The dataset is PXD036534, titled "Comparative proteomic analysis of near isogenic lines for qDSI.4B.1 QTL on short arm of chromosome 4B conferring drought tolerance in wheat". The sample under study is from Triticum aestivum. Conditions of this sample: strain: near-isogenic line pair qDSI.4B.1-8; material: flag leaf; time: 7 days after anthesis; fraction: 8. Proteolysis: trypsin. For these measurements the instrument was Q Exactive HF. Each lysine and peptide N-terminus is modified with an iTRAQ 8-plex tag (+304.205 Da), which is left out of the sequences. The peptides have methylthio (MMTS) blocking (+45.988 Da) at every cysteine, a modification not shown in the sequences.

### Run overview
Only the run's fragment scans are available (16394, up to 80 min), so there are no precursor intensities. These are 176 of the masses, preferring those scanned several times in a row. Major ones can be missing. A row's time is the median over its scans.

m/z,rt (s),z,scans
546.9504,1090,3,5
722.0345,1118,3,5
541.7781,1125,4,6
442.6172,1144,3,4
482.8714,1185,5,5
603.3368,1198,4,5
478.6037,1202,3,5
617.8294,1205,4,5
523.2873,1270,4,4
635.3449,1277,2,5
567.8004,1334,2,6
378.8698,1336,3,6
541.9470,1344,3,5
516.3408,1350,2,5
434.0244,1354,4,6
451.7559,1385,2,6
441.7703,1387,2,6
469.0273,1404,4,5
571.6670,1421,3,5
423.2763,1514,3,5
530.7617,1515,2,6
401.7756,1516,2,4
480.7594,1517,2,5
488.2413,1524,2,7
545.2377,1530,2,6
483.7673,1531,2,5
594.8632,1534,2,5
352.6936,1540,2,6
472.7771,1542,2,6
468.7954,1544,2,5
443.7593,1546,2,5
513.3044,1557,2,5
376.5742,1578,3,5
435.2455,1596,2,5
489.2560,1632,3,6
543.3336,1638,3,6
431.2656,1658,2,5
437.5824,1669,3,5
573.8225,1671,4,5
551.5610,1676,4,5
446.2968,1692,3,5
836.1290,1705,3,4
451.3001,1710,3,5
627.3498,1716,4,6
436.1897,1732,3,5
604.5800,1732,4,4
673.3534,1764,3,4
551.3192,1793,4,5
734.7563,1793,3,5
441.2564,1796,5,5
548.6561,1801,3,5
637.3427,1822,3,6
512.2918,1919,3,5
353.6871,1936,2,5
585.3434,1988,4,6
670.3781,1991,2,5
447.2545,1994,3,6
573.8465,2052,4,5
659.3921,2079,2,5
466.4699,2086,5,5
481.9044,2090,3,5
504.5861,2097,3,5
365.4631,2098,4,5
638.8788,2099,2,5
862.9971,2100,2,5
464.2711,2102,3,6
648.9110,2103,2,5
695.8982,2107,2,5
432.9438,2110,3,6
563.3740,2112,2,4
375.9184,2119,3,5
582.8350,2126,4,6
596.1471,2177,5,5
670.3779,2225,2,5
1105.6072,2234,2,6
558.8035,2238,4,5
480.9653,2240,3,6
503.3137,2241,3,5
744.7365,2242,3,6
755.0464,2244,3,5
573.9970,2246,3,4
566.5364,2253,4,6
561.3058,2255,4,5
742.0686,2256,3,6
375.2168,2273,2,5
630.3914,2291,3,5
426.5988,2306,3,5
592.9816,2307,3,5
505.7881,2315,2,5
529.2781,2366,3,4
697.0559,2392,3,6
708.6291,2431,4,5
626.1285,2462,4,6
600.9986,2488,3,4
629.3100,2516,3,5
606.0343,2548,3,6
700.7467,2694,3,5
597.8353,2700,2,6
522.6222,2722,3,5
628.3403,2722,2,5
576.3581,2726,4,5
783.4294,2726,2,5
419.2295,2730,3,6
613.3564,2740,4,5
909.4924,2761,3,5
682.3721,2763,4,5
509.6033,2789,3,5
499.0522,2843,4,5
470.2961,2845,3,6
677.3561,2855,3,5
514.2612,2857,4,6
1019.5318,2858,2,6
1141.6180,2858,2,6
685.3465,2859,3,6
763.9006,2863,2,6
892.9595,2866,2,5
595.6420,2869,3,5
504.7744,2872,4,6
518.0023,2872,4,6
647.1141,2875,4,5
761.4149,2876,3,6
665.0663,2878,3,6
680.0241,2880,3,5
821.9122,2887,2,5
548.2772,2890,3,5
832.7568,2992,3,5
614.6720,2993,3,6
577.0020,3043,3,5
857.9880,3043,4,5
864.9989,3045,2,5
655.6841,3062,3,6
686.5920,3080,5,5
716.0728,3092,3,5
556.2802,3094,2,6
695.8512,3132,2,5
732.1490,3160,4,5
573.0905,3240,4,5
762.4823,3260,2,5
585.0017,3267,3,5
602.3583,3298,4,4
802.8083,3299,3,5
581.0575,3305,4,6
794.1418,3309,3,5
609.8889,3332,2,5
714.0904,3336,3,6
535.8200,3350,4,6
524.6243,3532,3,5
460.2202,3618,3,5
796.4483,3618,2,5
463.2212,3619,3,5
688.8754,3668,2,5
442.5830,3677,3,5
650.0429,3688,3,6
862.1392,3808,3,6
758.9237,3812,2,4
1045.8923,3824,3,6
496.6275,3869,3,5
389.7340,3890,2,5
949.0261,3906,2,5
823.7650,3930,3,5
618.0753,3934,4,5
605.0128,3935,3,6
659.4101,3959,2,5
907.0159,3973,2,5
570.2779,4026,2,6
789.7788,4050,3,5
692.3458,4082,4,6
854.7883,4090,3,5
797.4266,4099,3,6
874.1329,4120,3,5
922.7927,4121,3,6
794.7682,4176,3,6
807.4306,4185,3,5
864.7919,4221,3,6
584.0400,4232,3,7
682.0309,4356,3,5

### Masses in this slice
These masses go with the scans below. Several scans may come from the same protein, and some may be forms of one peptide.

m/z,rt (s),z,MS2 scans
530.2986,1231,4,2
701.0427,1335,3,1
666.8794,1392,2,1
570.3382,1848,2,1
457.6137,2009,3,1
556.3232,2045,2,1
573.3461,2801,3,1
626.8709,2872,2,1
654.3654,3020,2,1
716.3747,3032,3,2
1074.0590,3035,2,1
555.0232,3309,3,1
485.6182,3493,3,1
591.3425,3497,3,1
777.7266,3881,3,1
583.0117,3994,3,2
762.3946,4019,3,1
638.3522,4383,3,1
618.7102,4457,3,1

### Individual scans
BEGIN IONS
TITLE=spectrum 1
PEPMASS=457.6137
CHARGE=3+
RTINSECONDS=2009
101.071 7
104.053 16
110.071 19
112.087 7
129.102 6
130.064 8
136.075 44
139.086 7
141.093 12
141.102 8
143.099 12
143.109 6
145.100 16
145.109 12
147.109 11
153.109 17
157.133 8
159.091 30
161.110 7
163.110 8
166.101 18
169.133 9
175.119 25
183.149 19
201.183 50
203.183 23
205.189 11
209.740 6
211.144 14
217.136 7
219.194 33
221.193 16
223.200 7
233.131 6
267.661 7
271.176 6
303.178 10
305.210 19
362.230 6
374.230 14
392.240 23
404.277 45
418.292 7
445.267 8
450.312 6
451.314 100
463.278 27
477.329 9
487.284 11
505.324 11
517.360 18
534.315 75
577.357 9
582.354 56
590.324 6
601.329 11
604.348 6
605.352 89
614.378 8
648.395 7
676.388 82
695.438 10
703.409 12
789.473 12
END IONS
Candidate peptides:
#1 SAAAALMK (0.99)
Source protein: Protein-L-isoaspartate O-methyltransferase (PCM, Q43209)
What each peak is:
451.314,y1+
582.354,y2+
695.438,y3+
392.240,b1+
463.278,b2+
534.315,b3+
605.352,b4+
676.388,b5+
789.473,b6+
445.267,b2-H2O+
577.357,a4+
648.395,a5+
104.053,immonium M
305.210,cleaved tag

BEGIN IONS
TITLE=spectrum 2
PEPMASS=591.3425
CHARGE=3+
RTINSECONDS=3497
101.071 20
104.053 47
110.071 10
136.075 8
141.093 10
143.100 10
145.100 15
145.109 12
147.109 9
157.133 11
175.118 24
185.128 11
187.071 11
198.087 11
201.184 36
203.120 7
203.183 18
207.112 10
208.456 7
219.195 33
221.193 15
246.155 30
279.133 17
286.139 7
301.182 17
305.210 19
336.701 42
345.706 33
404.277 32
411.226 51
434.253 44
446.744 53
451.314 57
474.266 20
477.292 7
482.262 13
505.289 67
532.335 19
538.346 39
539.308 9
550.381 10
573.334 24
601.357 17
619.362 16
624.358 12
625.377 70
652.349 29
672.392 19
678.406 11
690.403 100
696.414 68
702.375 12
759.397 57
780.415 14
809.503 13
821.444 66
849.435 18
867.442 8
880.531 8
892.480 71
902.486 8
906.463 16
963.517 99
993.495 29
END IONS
Candidate peptides:
#1 VQSAMAALASSK (0.99)
Source protein: Nascent polypeptide-associated complex subunit alpha-like UBA domain-containing protein (CFC21_080687, A0A9R1I1H3)
What each peak is:
451.314,y1+
538.346,y2+
625.377,y3+
696.414,y4+
809.503,y5+
880.531,y6+
404.277,b1+
532.335,b2+
619.362,b3+
690.403,b4+
821.444,b5+
892.480,b6+
963.517,b7+
678.406,y4-H2O+
601.357,b3-H2O+
672.392,b4-H2O+
157.133,int AL-CO
185.128,int AL
101.071,immonium Q
104.053,immonium M
305.210,cleaved tag
Likely also present: EAFQSFGEVVEAR/3 at m/z 591.64, with y1+ 175.118, y2+ 246.155, y4+ 474.266, b2+ 505.289, y5+ 573.334, y6+ 702.375, y7+ 759.397, b4+ 780.415, b5+ 867.442, y8+ 906.463, y9+ 993.495

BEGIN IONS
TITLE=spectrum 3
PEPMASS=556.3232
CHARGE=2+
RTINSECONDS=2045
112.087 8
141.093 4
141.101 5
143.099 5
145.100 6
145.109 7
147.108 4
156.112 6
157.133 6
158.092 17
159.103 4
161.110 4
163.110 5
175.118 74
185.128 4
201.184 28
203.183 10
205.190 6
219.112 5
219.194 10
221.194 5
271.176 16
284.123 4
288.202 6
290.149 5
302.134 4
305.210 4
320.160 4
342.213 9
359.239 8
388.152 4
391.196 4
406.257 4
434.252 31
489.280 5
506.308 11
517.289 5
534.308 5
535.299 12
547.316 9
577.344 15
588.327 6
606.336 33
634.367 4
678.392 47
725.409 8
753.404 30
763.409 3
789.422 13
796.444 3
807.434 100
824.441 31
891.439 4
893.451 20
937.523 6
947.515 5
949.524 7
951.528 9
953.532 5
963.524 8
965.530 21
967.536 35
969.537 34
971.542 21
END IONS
Candidate peptides:
#1 ETAFALR (0.99)
Source protein: Uncharacterized protein (CFC21_102597, A0A9R1M5S8)
What each peak is:
175.118,y1+
288.202,y2+
359.239,y3+
506.308,y4+
577.344,y5+
678.392,y6+
434.252,b1+
535.299,b2+
606.336,b3+
753.404,b4+
824.441,b5+
937.523,b6+
158.092,y1-NH3+
271.176,y2-NH3+
342.213,y3-NH3+
489.280,y4-NH3+
517.289,b2-H2O+
588.327,b3-H2O+
406.257,a1+
725.409,a4+
796.444,a5+
547.316,precursor-H2O++
157.133,int AL-CO
185.128,int AL
219.112,int AF
290.149,int AFA
320.160,int TAF
391.196,int TAFA
112.087,immonium R-NH3
305.210,cleaved tag

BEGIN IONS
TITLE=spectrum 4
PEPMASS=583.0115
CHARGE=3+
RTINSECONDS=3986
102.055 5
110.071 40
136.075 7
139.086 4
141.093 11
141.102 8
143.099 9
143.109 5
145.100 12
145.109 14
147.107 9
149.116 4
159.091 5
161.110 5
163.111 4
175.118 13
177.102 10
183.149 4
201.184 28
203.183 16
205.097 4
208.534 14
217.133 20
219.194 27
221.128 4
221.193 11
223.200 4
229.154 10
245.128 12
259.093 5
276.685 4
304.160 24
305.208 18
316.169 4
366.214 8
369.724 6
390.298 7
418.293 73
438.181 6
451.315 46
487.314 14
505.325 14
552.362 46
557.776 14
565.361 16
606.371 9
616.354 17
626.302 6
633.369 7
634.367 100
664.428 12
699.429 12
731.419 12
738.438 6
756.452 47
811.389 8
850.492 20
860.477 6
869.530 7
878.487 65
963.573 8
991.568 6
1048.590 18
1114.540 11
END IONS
Candidate peptides:
#1 LSEPFLGFTK (0.99)
Source protein: Uncharacterized protein (CFC21_090417, A0A9R1LE72)
What each peak is:
451.315,y1+
552.362,y2+
276.685,y2++
699.429,y3+
756.452,y4+
869.530,y5+
418.293,b1+
505.325,b2+
634.367,b3+
731.419,b4+
878.487,b5+
991.568,b6+
1048.590,b7+
738.438,y4-H2O+
369.724,y4-H2O++
487.314,b2-H2O+
616.354,b3-H2O+
860.477,b5-H2O+
390.298,a1+
606.371,a3+
850.492,a5+
963.573,a6+
177.102,int GF-CO
205.097,int GF
217.133,int PF-CO
245.128,int PF
102.055,immonium E
305.208,cleaved tag

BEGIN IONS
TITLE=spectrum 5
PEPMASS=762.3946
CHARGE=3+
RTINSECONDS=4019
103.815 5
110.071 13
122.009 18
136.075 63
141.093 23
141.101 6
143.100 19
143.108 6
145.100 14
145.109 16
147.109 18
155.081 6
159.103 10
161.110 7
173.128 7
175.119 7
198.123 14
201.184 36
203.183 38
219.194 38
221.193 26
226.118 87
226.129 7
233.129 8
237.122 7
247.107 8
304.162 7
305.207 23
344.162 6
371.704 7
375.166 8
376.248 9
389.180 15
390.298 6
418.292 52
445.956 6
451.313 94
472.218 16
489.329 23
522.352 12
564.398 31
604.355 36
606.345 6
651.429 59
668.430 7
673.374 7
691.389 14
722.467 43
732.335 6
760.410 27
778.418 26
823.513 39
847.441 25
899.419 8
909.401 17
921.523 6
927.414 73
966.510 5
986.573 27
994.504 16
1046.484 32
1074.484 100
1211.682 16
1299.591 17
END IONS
Candidate peptides:
#1 IADSSCFPQYTASLK (0.99)
Source protein: Uncharacterized protein (CAMPLR22A2D_LOCUS4870, A0A7H4LNQ1)
What each peak is:
451.313,y1+
564.398,y2+
651.429,y3+
722.467,y4+
823.513,y5+
986.573,y6+
1211.682,y8+
606.345,y8++
418.292,b1+
489.329,b2+
604.355,b3+
691.389,b4+
778.418,b5+
927.414,b6+
1074.484,b7+
1299.591,b9+
673.374,b4-H2O+
760.410,b5-H2O+
909.401,b6-H2O+
390.298,a1+
899.419,a6+
1046.484,a7+
198.123,int PQ-CO
226.118,int PQ
389.180,int PQY
136.075,immonium Y
305.207,cleaved tag

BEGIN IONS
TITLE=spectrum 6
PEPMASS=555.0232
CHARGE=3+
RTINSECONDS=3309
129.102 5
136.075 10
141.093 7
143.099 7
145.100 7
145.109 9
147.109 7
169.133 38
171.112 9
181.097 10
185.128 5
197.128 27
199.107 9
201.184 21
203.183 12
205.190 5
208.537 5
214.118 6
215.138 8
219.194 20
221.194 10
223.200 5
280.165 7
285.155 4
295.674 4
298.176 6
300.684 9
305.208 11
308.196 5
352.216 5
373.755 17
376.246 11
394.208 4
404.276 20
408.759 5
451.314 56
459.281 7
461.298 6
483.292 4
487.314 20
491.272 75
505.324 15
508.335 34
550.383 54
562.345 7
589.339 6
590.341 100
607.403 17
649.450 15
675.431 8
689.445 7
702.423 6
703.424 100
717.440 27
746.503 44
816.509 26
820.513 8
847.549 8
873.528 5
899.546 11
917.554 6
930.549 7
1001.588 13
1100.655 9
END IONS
Candidate peptides:
#1 ADVLITPVVK (0.99)
Source protein: Metallo-beta-lactamase domain-containing protein (CFC21_063756, A0A9R1H003)
What each peak is:
451.314,y1+
550.383,y2+
649.450,y3+
746.503,y4+
373.755,y4++
847.549,y5+
376.246,b1+
491.272,b2+
590.341,b3+
703.424,b4+
816.509,b5+
917.554,b6+
899.546,b6-H2O+
562.345,a3+
675.431,a4+
169.133,int PV-CO
171.112,int TP-CO
181.097,int TP-H2O
197.128,int PV
199.107,int TP
215.138,int IT
280.165,int TPV-H2O
298.176,int TPV
305.208,cleaved tag

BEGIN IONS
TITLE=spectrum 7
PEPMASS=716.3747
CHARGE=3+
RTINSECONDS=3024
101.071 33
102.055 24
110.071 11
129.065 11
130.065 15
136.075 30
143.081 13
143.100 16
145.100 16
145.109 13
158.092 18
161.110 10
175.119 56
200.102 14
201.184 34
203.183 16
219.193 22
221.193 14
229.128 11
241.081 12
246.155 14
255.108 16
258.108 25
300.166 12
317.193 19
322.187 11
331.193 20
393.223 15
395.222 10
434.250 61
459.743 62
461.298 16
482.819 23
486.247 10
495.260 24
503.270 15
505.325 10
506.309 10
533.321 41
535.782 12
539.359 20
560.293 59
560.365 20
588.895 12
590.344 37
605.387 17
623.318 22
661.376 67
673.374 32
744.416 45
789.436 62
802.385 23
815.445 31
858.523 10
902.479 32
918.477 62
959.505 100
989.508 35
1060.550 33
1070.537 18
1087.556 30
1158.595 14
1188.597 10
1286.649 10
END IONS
Candidate peptides:
#1 EVGAQEAAQGSAALGWAAR (0.99)
Source protein: cinnamyl-alcohol dehydrogenase (LOC123111914, A0A3B6LKD9)
What each peak is:
175.119,y1+
246.155,y2+
317.193,y3+
503.270,y4+
560.293,y5+
673.374,y6+
744.416,y7+
815.445,y8+
902.479,y9+
959.505,y10+
1087.556,y11+
1158.595,y12+
434.250,b1+
533.321,b2+
590.344,b3+
661.376,b4+
789.436,b5+
918.477,b6+
989.508,b7+
1060.550,b8+
1188.597,b9+
158.092,y1-NH3+
229.128,y2-NH3+
300.166,y3-NH3+
486.247,y4-NH3+
1070.537,y11-NH3+
505.325,a2+
129.065,int GA
143.081,int AA
200.102,int AQ
258.108,int QE
101.071,immonium Q
102.055,immonium E

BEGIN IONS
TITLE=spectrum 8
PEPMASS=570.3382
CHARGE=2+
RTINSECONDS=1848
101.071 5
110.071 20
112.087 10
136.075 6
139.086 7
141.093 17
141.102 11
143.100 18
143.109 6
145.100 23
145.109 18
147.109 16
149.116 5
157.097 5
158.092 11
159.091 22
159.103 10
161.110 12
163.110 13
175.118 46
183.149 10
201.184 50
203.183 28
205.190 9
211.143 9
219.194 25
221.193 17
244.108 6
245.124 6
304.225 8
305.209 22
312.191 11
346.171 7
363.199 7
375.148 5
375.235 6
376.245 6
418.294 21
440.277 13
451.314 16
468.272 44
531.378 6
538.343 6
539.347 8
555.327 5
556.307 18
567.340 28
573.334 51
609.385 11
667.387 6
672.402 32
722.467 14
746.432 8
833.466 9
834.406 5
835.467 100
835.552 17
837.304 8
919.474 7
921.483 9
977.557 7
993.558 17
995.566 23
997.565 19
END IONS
Candidate peptides:
#1 YVPLTSR (0.95)
Source protein: Protein-L-isoaspartate O-methyltransferase (PCM, Q43209)
What each peak is:
175.118,y1+
363.199,y3+
573.334,y5+
672.402,y6+
468.272,b1+
567.340,b2+
158.092,y1-NH3+
245.124,y2-NH3+
346.171,y3-NH3+
555.327,y5-H2O+
556.307,y5-NH3+
440.277,a1+
539.347,a2+
312.191,int PLT
112.087,immonium R-NH3
136.075,immonium Y
305.209,cleaved tag

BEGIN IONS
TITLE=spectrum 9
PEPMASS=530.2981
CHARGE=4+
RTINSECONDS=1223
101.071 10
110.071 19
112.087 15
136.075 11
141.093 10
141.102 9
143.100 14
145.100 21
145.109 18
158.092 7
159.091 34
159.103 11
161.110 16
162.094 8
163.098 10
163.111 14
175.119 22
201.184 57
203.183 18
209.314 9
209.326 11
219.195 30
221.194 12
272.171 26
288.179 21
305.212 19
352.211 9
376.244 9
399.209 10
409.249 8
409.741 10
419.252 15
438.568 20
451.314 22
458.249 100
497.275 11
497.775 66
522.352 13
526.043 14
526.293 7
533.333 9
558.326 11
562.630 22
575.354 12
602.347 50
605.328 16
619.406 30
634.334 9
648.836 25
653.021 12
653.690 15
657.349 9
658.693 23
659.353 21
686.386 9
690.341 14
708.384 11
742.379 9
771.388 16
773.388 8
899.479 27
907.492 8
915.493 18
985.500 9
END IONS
Candidate peptides:
#1 NRQPN[Deamidated]GQGRWPAK (0.99)
Source protein: Uncharacterized protein (CFC21_102597, A0A9R1M5S8)
What each peak is:
451.314,y1+
522.352,y2+
619.406,y3+
602.347,y8++
708.384,y10++
419.252,b1+
575.354,b2+
288.179,b2++
352.211,b3++
915.493,b5+
458.249,b5++
657.349,b9++
438.568,b9+++
558.326,b2-NH3+
686.386,b3-NH3+
648.836,b9-NH3++
526.043,precursor-NH3++++
399.209,int GQGR
101.071,immonium Q
112.087,immonium R-NH3
159.091,immonium W
305.212,cleaved tag
526.293,precursor-NH3++++ 13C

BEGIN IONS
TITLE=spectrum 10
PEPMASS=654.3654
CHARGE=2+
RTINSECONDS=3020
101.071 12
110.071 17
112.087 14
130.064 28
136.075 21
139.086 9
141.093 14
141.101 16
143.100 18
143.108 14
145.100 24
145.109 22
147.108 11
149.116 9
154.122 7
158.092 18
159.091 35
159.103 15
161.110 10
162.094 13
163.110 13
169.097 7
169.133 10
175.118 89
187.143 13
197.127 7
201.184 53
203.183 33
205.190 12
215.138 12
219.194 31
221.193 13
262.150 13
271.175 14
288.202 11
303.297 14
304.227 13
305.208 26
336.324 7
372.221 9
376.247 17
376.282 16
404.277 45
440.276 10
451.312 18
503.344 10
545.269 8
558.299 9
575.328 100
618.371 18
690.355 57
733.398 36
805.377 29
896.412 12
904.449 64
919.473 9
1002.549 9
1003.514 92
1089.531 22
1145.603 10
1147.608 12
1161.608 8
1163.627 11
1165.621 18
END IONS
Candidate peptides:
#1 VVDDWTIR (0.99)
Source protein: Probable glucan 1,3-alpha-glucosidase (LOC123085163, A0A3B6HSC4)
What each peak is:
175.118,y1+
288.202,y2+
575.328,y4+
690.355,y5+
805.377,y6+
904.449,y7+
404.277,b1+
503.344,b2+
618.371,b3+
733.398,b4+
919.473,b5+
158.092,y1-NH3+
271.175,y2-NH3+
372.221,y3-NH3+
558.299,y4-NH3+
376.282,a1+
187.143,int TI-CO
197.127,int TI-H2O
215.138,int TI
112.087,immonium R-NH3
159.091,immonium W
305.208,cleaved tag

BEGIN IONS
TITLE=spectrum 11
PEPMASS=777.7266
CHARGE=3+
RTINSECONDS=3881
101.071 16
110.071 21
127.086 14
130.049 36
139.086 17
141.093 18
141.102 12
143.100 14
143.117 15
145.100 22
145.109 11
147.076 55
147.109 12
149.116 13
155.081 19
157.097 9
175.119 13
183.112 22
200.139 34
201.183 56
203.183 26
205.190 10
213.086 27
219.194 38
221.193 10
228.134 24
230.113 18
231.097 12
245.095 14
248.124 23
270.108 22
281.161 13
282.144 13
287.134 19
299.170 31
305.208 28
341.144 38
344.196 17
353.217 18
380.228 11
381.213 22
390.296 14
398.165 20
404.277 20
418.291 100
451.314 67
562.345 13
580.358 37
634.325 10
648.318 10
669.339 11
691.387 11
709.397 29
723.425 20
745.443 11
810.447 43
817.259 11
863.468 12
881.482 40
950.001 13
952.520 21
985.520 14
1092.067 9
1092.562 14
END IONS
Candidate peptides: no peptide assigned

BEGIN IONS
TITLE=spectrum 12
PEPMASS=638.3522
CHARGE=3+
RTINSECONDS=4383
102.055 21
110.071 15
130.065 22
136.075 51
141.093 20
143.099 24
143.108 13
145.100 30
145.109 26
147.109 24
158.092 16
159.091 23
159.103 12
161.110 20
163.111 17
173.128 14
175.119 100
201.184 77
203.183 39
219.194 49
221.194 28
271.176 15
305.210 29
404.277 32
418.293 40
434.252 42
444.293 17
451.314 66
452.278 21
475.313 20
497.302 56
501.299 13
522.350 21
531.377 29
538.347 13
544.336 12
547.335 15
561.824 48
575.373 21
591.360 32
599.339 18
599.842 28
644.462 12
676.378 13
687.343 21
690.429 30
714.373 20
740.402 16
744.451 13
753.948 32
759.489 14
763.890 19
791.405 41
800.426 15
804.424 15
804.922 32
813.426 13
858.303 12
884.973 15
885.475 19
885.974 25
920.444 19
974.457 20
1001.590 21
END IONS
Candidate peptides:
#1 ELEDEFRVFGVLR (0.99)
Source protein: Uncharacterized protein (CFC21_089693, A0A9R1LD52)
What each peak is:
175.119,y1+
444.293,y4+
591.360,y5+
690.429,y6+
497.302,y8++
561.824,y9++
740.402,y12++
434.252,b1+
547.335,b2+
676.378,b3+
791.405,b4+
920.444,b5+
763.890,b10++
813.426,b11++
158.092,y1-NH3+
271.176,y2-NH3+
804.424,b11-H2O++
804.922,b11-NH3++
102.055,immonium E
305.210,cleaved tag

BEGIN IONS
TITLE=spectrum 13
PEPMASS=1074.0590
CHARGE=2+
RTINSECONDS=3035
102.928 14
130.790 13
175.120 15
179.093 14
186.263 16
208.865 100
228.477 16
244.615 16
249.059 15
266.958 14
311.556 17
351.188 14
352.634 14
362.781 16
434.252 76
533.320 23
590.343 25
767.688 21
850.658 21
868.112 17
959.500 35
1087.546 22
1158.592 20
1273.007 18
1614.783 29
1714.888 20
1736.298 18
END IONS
The same neutral mass as scan 7, at another charge and at about the same time. Shared peaks include that scan's b1+, b2+, b3+, y1+, y10+, y11+ and y12+.
Candidate peptides:
#1 EVGAQEAAQGSAALGWAAR (0.90)
Source protein: cinnamyl-alcohol dehydrogenase (LOC123111914, A0A3B6LKD9)
What each peak is:
175.120,y1+
959.500,y10+
1087.546,y11+
1158.592,y12+
1614.783,y17+
434.252,b1+
533.320,b2+
590.343,b3+

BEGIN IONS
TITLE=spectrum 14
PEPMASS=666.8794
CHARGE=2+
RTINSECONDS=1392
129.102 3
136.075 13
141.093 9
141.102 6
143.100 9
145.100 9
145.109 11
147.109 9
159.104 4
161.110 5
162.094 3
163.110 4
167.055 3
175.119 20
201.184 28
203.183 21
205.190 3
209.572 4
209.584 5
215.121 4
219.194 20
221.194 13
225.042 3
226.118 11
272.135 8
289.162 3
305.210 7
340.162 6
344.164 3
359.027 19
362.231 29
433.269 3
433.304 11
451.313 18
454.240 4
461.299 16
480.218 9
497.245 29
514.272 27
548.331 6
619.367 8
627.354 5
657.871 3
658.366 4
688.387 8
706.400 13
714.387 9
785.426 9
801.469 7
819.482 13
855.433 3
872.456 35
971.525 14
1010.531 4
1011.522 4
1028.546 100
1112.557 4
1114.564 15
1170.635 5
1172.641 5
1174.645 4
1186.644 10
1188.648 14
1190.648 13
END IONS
Candidate peptides:
#1 GVSASLPQNR (0.99)
Source protein: RRM domain-containing protein (LOC123092575, A0A3B6ISA1)
What each peak is:
175.119,y1+
289.162,y2+
514.272,y4+
627.354,y5+
714.387,y6+
785.426,y7+
872.456,y8+
971.525,y9+
362.231,b1+
461.299,b2+
548.331,b3+
619.367,b4+
706.400,b5+
819.482,b6+
272.135,y2-NH3+
497.245,y4-NH3+
855.433,y8-NH3+
688.387,b5-H2O+
801.469,b6-H2O+
433.304,a2+
657.871,precursor-H2O++
658.366,precursor-NH3++
340.162,int PQN
305.210,cleaved tag

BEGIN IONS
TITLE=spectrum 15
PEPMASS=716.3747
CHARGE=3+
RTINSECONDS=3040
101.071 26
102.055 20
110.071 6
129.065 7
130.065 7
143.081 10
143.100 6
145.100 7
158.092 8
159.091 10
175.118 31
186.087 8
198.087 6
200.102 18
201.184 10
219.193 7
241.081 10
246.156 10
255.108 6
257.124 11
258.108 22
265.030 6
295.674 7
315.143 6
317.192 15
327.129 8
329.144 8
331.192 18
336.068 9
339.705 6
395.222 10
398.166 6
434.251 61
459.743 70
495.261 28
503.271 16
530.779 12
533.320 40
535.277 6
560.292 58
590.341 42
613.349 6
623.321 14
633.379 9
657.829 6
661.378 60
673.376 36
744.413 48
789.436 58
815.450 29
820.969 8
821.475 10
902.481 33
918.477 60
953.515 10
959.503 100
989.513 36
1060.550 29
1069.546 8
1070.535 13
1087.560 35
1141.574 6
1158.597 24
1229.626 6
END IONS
The same precursor as scan 7 and at about the same time. Recurring here: scan 7's y5+, y6+, y7+, y8+, y9+, y10+, y11+ and y12+.
Candidate peptides:
#1 EVGAQEAAQGSAALGWAAR (0.99)
Source protein: cinnamyl-alcohol dehydrogenase (LOC123111914, A0A3B6LKD9)
What each peak is:
175.118,y1+
246.156,y2+
317.192,y3+
503.271,y4+
560.292,y5+
673.376,y6+
744.413,y7+
815.450,y8+
902.481,y9+
959.503,y10+
1087.560,y11+
1158.597,y12+
1229.626,y13+
434.251,b1+
533.320,b2+
590.341,b3+
661.378,b4+
789.436,b5+
918.477,b6+
989.513,b7+
1060.550,b8+
158.092,y1-NH3+
1069.546,y11-H2O+
1070.535,y11-NH3+
535.277,y11-H2O++
1141.574,y12-NH3+
129.065,int GA
143.081,int AA
186.087,int QG
200.102,int AQ
257.124,int GAQ
258.108,int QE
315.143,int GWA
329.144,int AQE
101.071,immonium Q
102.055,immonium E
159.091,immonium W

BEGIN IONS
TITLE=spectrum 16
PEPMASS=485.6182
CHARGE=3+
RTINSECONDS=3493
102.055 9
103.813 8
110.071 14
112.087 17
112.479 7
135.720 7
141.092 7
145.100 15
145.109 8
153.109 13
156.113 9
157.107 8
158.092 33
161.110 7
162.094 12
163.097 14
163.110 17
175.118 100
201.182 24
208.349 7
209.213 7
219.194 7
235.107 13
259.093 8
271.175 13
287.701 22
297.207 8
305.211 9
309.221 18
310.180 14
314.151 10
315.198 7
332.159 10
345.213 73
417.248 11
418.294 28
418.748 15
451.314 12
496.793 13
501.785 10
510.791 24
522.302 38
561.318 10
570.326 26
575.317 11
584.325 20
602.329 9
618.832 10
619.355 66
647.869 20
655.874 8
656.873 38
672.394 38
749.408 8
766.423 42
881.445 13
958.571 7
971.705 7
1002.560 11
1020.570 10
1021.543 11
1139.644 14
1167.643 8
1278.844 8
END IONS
Candidate peptides:
#1 LRDFPSFIR (0.99)
Source protein: Glycosyltransferase N-terminal domain-containing protein (CFC21_014610, A0A9R1DUM1)
What each peak is:
175.118,y1+
522.302,y4+
619.355,y5+
310.180,y5++
766.423,y6+
881.445,y7+
418.294,b1+
287.701,b2++
345.213,b3++
418.748,b4++
1020.570,b6+
510.791,b6++
1167.643,b7+
584.325,b7++
157.107,y1-H2O+
158.092,y1-NH3+
271.175,y2-NH3+
602.329,y5-NH3+
672.394,b3-NH3+
1002.560,b6-H2O+
501.785,b6-H2O++
575.317,b7-H2O++
1139.644,a7+
235.107,int SF
314.151,int FPS-H2O
332.159,int FPS
112.087,immonium R-NH3
305.211,cleaved tag

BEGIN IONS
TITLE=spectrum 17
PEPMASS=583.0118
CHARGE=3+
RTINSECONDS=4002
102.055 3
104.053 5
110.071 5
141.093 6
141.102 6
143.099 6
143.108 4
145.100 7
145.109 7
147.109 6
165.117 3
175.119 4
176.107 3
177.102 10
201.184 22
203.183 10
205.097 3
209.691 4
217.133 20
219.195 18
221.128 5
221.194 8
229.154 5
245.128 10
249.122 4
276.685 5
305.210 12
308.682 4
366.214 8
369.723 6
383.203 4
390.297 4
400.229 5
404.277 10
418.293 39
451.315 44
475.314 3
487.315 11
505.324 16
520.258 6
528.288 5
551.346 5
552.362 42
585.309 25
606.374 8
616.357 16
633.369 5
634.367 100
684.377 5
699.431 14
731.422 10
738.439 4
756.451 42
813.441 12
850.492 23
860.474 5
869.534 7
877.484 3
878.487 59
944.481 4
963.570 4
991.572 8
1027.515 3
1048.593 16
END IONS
Same precursor as scan 4 and at about the same time. Shared peaks include scan 4's b6+, b7+, y1+, y2+, y2++, y3+, y4+ and y5+.
Candidate peptides:
#1 LSEPFLGFTK (0.99)
Source protein: Uncharacterized protein (CFC21_090417, A0A9R1LE72)
What each peak is:
451.315,y1+
552.362,y2+
276.685,y2++
699.431,y3+
756.451,y4+
869.534,y5+
418.293,b1+
505.324,b2+
634.367,b3+
731.422,b4+
878.487,b5+
991.572,b6+
1048.593,b7+
738.439,y4-H2O+
369.723,y4-H2O++
487.315,b2-H2O+
616.357,b3-H2O+
860.474,b5-H2O+
390.297,a1+
606.374,a3+
850.492,a5+
963.570,a6+
177.102,int GF-CO
205.097,int GF
217.133,int PF-CO
221.128,int FT-CO
245.128,int PF
249.122,int FT
102.055,immonium E
305.210,cleaved tag

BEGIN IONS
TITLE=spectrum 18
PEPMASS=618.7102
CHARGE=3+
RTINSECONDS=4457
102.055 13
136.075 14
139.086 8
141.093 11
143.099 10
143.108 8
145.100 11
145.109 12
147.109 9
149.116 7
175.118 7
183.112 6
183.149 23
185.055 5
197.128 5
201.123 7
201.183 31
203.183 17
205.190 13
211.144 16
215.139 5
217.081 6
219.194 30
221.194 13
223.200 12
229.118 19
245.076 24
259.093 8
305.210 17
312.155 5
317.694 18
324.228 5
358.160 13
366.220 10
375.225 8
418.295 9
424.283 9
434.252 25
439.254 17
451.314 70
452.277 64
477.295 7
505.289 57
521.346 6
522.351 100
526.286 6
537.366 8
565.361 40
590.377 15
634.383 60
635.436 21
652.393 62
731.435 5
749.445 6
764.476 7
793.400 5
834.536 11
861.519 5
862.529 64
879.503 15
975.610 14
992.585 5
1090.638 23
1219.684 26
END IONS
Candidate peptides:
#1 FISPILDEIAK (0.99)
Source protein: Phloem sap 13 kDa protein 1 (CFC21_013027, A0A9R1DR70)
What each peak is:
451.314,y1+
522.351,y2+
635.436,y3+
764.476,y4+
879.503,y5+
992.585,y6+
452.277,b1+
565.361,b2+
652.393,b3+
749.445,b4+
862.529,b5+
975.610,b6+
1090.638,b7+
1219.684,b8+
634.383,b3-H2O+
731.435,b4-H2O+
424.283,a1+
537.366,a2+
834.536,a5+
183.112,int IS-H2O
183.149,int PI-CO
201.123,int IS
211.144,int PI
217.081,int DE-CO
229.118,int LD
245.076,int DE
324.228,int PIL
358.160,int LDE
439.254,int PILD
102.055,immonium E
305.210,cleaved tag

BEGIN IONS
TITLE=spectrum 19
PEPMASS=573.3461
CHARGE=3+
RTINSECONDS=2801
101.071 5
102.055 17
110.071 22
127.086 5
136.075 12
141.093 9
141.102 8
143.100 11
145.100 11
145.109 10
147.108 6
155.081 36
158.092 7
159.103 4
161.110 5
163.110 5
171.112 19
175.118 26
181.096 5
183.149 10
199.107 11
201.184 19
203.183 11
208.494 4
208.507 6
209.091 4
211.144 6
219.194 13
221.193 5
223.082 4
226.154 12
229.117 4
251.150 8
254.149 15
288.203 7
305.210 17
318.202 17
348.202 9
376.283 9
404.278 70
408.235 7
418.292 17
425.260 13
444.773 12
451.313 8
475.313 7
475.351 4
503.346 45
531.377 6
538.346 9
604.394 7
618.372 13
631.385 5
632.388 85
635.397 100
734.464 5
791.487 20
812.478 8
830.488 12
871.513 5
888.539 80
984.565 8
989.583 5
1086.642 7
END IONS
Candidate peptides:
#1 VVEPTPGVPLHLR (0.99)
Source protein: Metallo-beta-lactamase domain-containing protein (CFC21_063756, A0A9R1H003)
What each peak is:
175.118,y1+
288.203,y2+
425.260,y3+
538.346,y4+
635.397,y5+
318.202,y5++
734.464,y6+
791.487,y7+
888.539,y8+
444.773,y8++
989.583,y9+
1086.642,y10+
404.278,b1+
503.346,b2+
632.388,b3+
830.488,b5+
984.565,b7+
158.092,y1-NH3+
408.235,y3-NH3+
618.372,y5-NH3+
871.513,y8-NH3+
812.478,b5-H2O+
376.283,a1+
475.351,a2+
604.394,a3+
127.086,int PG-CO
155.081,int PG
171.112,int PT-CO
181.096,int PT-H2O
183.149,int PL-CO
199.107,int PT
211.144,int PL
229.117,int VE
251.150,int LH
254.149,int PGV
348.202,int PLH
102.055,immonium E
110.071,immonium H
305.210,cleaved tag

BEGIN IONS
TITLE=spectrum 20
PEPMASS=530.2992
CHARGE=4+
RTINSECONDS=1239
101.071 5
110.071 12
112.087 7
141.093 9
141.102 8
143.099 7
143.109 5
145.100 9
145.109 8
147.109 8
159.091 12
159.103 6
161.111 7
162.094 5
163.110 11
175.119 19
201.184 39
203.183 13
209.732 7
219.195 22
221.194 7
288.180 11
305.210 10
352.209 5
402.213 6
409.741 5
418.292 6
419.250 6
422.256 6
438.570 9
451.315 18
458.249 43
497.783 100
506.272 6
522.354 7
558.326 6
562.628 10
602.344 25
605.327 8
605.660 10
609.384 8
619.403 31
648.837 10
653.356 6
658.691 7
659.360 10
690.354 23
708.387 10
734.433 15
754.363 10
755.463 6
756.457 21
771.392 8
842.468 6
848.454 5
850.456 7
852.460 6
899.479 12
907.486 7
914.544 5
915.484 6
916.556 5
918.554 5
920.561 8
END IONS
The same precursor as scan 9 and at about the same time. Recurring here: scan 9's b5+, b5++, b9+++, y1+, y2+, y3+, y8++ and y10++.
Candidate peptides:
#1 NRQPN[Deamidated]GQGRWPAK (0.98)
Source protein: Uncharacterized protein (CFC21_102597, A0A9R1M5S8)
What each peak is:
451.315,y1+
522.354,y2+
619.403,y3+
602.344,y8++
708.387,y10++
850.456,y12++
419.250,b1+
288.180,b2++
352.209,b3++
915.484,b5+
458.249,b5++
438.570,b9+++
558.326,b2-NH3+
648.837,b9-NH3++
101.071,immonium Q
112.087,immonium R-NH3
159.091,immonium W
305.210,cleaved tag

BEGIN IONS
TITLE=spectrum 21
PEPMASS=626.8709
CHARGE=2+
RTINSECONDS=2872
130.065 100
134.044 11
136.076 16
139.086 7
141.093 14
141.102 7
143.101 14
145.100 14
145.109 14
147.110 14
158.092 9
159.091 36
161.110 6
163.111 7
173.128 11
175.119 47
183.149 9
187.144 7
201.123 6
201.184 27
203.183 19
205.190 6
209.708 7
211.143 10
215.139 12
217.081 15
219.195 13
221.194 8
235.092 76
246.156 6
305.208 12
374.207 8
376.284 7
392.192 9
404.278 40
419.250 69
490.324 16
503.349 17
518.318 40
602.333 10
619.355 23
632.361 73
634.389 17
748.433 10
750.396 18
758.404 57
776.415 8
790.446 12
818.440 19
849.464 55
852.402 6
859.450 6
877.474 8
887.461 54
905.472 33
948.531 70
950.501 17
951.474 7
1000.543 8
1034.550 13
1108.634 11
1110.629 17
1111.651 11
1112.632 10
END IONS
Candidate peptides:
#1 VVMPLYAR (0.99)
Source protein: Diacylglycerol kinase (CFC21_094139, A0A9R1MW72)
What each peak is:
175.119,y1+
246.156,y2+
619.355,y5+
750.396,y6+
849.464,y7+
404.278,b1+
503.349,b2+
634.389,b3+
158.092,y1-NH3+
392.192,y3-NH3+
602.333,y5-NH3+
376.284,a1+
374.207,int PLY
136.076,immonium Y

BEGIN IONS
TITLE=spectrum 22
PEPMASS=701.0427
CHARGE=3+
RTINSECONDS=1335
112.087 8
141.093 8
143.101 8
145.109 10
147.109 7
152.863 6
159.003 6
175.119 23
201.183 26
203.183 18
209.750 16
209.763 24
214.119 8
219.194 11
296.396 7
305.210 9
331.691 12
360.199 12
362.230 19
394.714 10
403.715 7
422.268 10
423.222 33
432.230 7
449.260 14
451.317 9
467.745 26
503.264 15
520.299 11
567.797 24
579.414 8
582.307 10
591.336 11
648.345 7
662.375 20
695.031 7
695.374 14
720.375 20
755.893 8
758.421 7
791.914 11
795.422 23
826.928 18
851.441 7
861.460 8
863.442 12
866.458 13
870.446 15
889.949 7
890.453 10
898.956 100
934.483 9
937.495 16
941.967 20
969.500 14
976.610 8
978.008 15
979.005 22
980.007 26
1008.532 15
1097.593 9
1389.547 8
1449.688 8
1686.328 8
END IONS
Candidate peptides:
#1 GSAAAGSGAAAAAAGGVGPNRR (0.90)
Source protein: RRM domain-containing protein (LOC123092575, A0A3B6ISA1)
What each peak is:
175.119,y1+
648.345,y15++
720.375,y17++
755.893,y18++
826.928,y20++
870.446,y21++
362.230,b1+
449.260,b2+
520.299,b3+
591.336,b4+
662.375,b5+
863.442,b8+
934.483,b9+
582.307,y5-NH3+
795.422,y8-NH3+
866.458,y9-NH3+
937.495,y10-NH3+
1008.532,y11-NH3+
695.031,precursor-H2O+++
695.374,precursor-NH3+++
214.119,int AAA
112.087,immonium R-NH3
305.210,cleaved tag

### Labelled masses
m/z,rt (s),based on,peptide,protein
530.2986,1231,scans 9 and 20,NRQPN[Deamidated]GQGRWPAK,Uncharacterized protein (A0A9R1M5S8)
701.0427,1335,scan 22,GSAAAGSGAAAAAAGGVGPNRR,RRM domain-containing protein (A0A3B6ISA1)
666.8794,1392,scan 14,GVSASLPQNR,RRM domain-containing protein (A0A3B6ISA1)
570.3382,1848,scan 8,YVPLTSR,PCM
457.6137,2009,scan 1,SAAAALMK,PCM
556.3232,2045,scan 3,ETAFALR,Uncharacterized protein (A0A9R1M5S8)
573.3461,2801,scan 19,VVEPTPGVPLHLR,Metallo-beta-lactamase domain-containing protein (A0A9R1H003)
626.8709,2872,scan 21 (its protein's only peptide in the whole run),VVMPLYAR,Diacylglycerol kinase (A0A9R1MW72) (rests on one peptide)
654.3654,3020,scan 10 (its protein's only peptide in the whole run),VVDDWTIR,"Probable glucan 1,3-alpha-glucosidase (A0A3B6HSC4) (rests on one peptide)"
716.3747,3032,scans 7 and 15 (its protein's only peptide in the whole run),EVGAQEAAQGSAALGWAAR,cinnamyl-alcohol dehydrogenase (A0A3B6LKD9) (rests on one peptide)
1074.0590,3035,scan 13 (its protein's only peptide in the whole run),EVGAQEAAQGSAALGWAAR,cinnamyl-alcohol dehydrogenase (A0A3B6LKD9) (rests on one peptide)
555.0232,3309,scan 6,ADVLITPVVK,Metallo-beta-lactamase domain-containing protein (A0A9R1H003)
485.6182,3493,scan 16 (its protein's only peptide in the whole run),LRDFPSFIR,Glycosyltransferase N-terminal domain-containing protein (A0A9R1DUM1) (rests on one peptide)
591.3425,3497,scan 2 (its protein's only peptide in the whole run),VQSAMAALASSK,Nascent polypeptide-associated complex subunit alpha-like UBA domain-containing protein (A0A9R1I1H3) (rests on one peptide)
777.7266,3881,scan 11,unlabelled,-
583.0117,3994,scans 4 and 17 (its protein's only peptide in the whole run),LSEPFLGFTK,Uncharacterized protein (A0A9R1LE72) (rests on one peptide)
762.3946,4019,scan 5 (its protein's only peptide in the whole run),IADSSCFPQYTASLK,Uncharacterized protein (A0A7H4LNQ1) (rests on one peptide)
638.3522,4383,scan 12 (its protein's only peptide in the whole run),ELEDEFRVFGVLR,Uncharacterized protein (A0A9R1LD52) (rests on one peptide)
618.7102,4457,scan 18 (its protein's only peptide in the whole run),FISPILDEIAK,Phloem sap 13 kDa protein 1 (A0A9R1DR70) (rests on one peptide)

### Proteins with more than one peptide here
- Scans 1 and 8: 2 peptides of Protein-L-isoaspartate O-methyltransferase (PCM, Q43209). These scans cover residues 131-138 and 217-223 of its 230 residues.
- Scans 3, 9 and 20: 2 peptides of Uncharacterized protein (CFC21_102597, A0A9R1M5S8). These scans cover residues 31-37 and 75-87 of its 172 residues.
- Scans 6 and 19: 2 peptides of Metallo-beta-lactamase domain-containing protein (CFC21_063756, A0A9R1H003). These scans cover residues 237-246 and 314-326 of its 346 residues.
- Scans 14 and 22: 2 peptides of RRM domain-containing protein (LOC123092575, A0A3B6ISA1). These scans cover residues 35-56 and 207-216 of its 270 residues.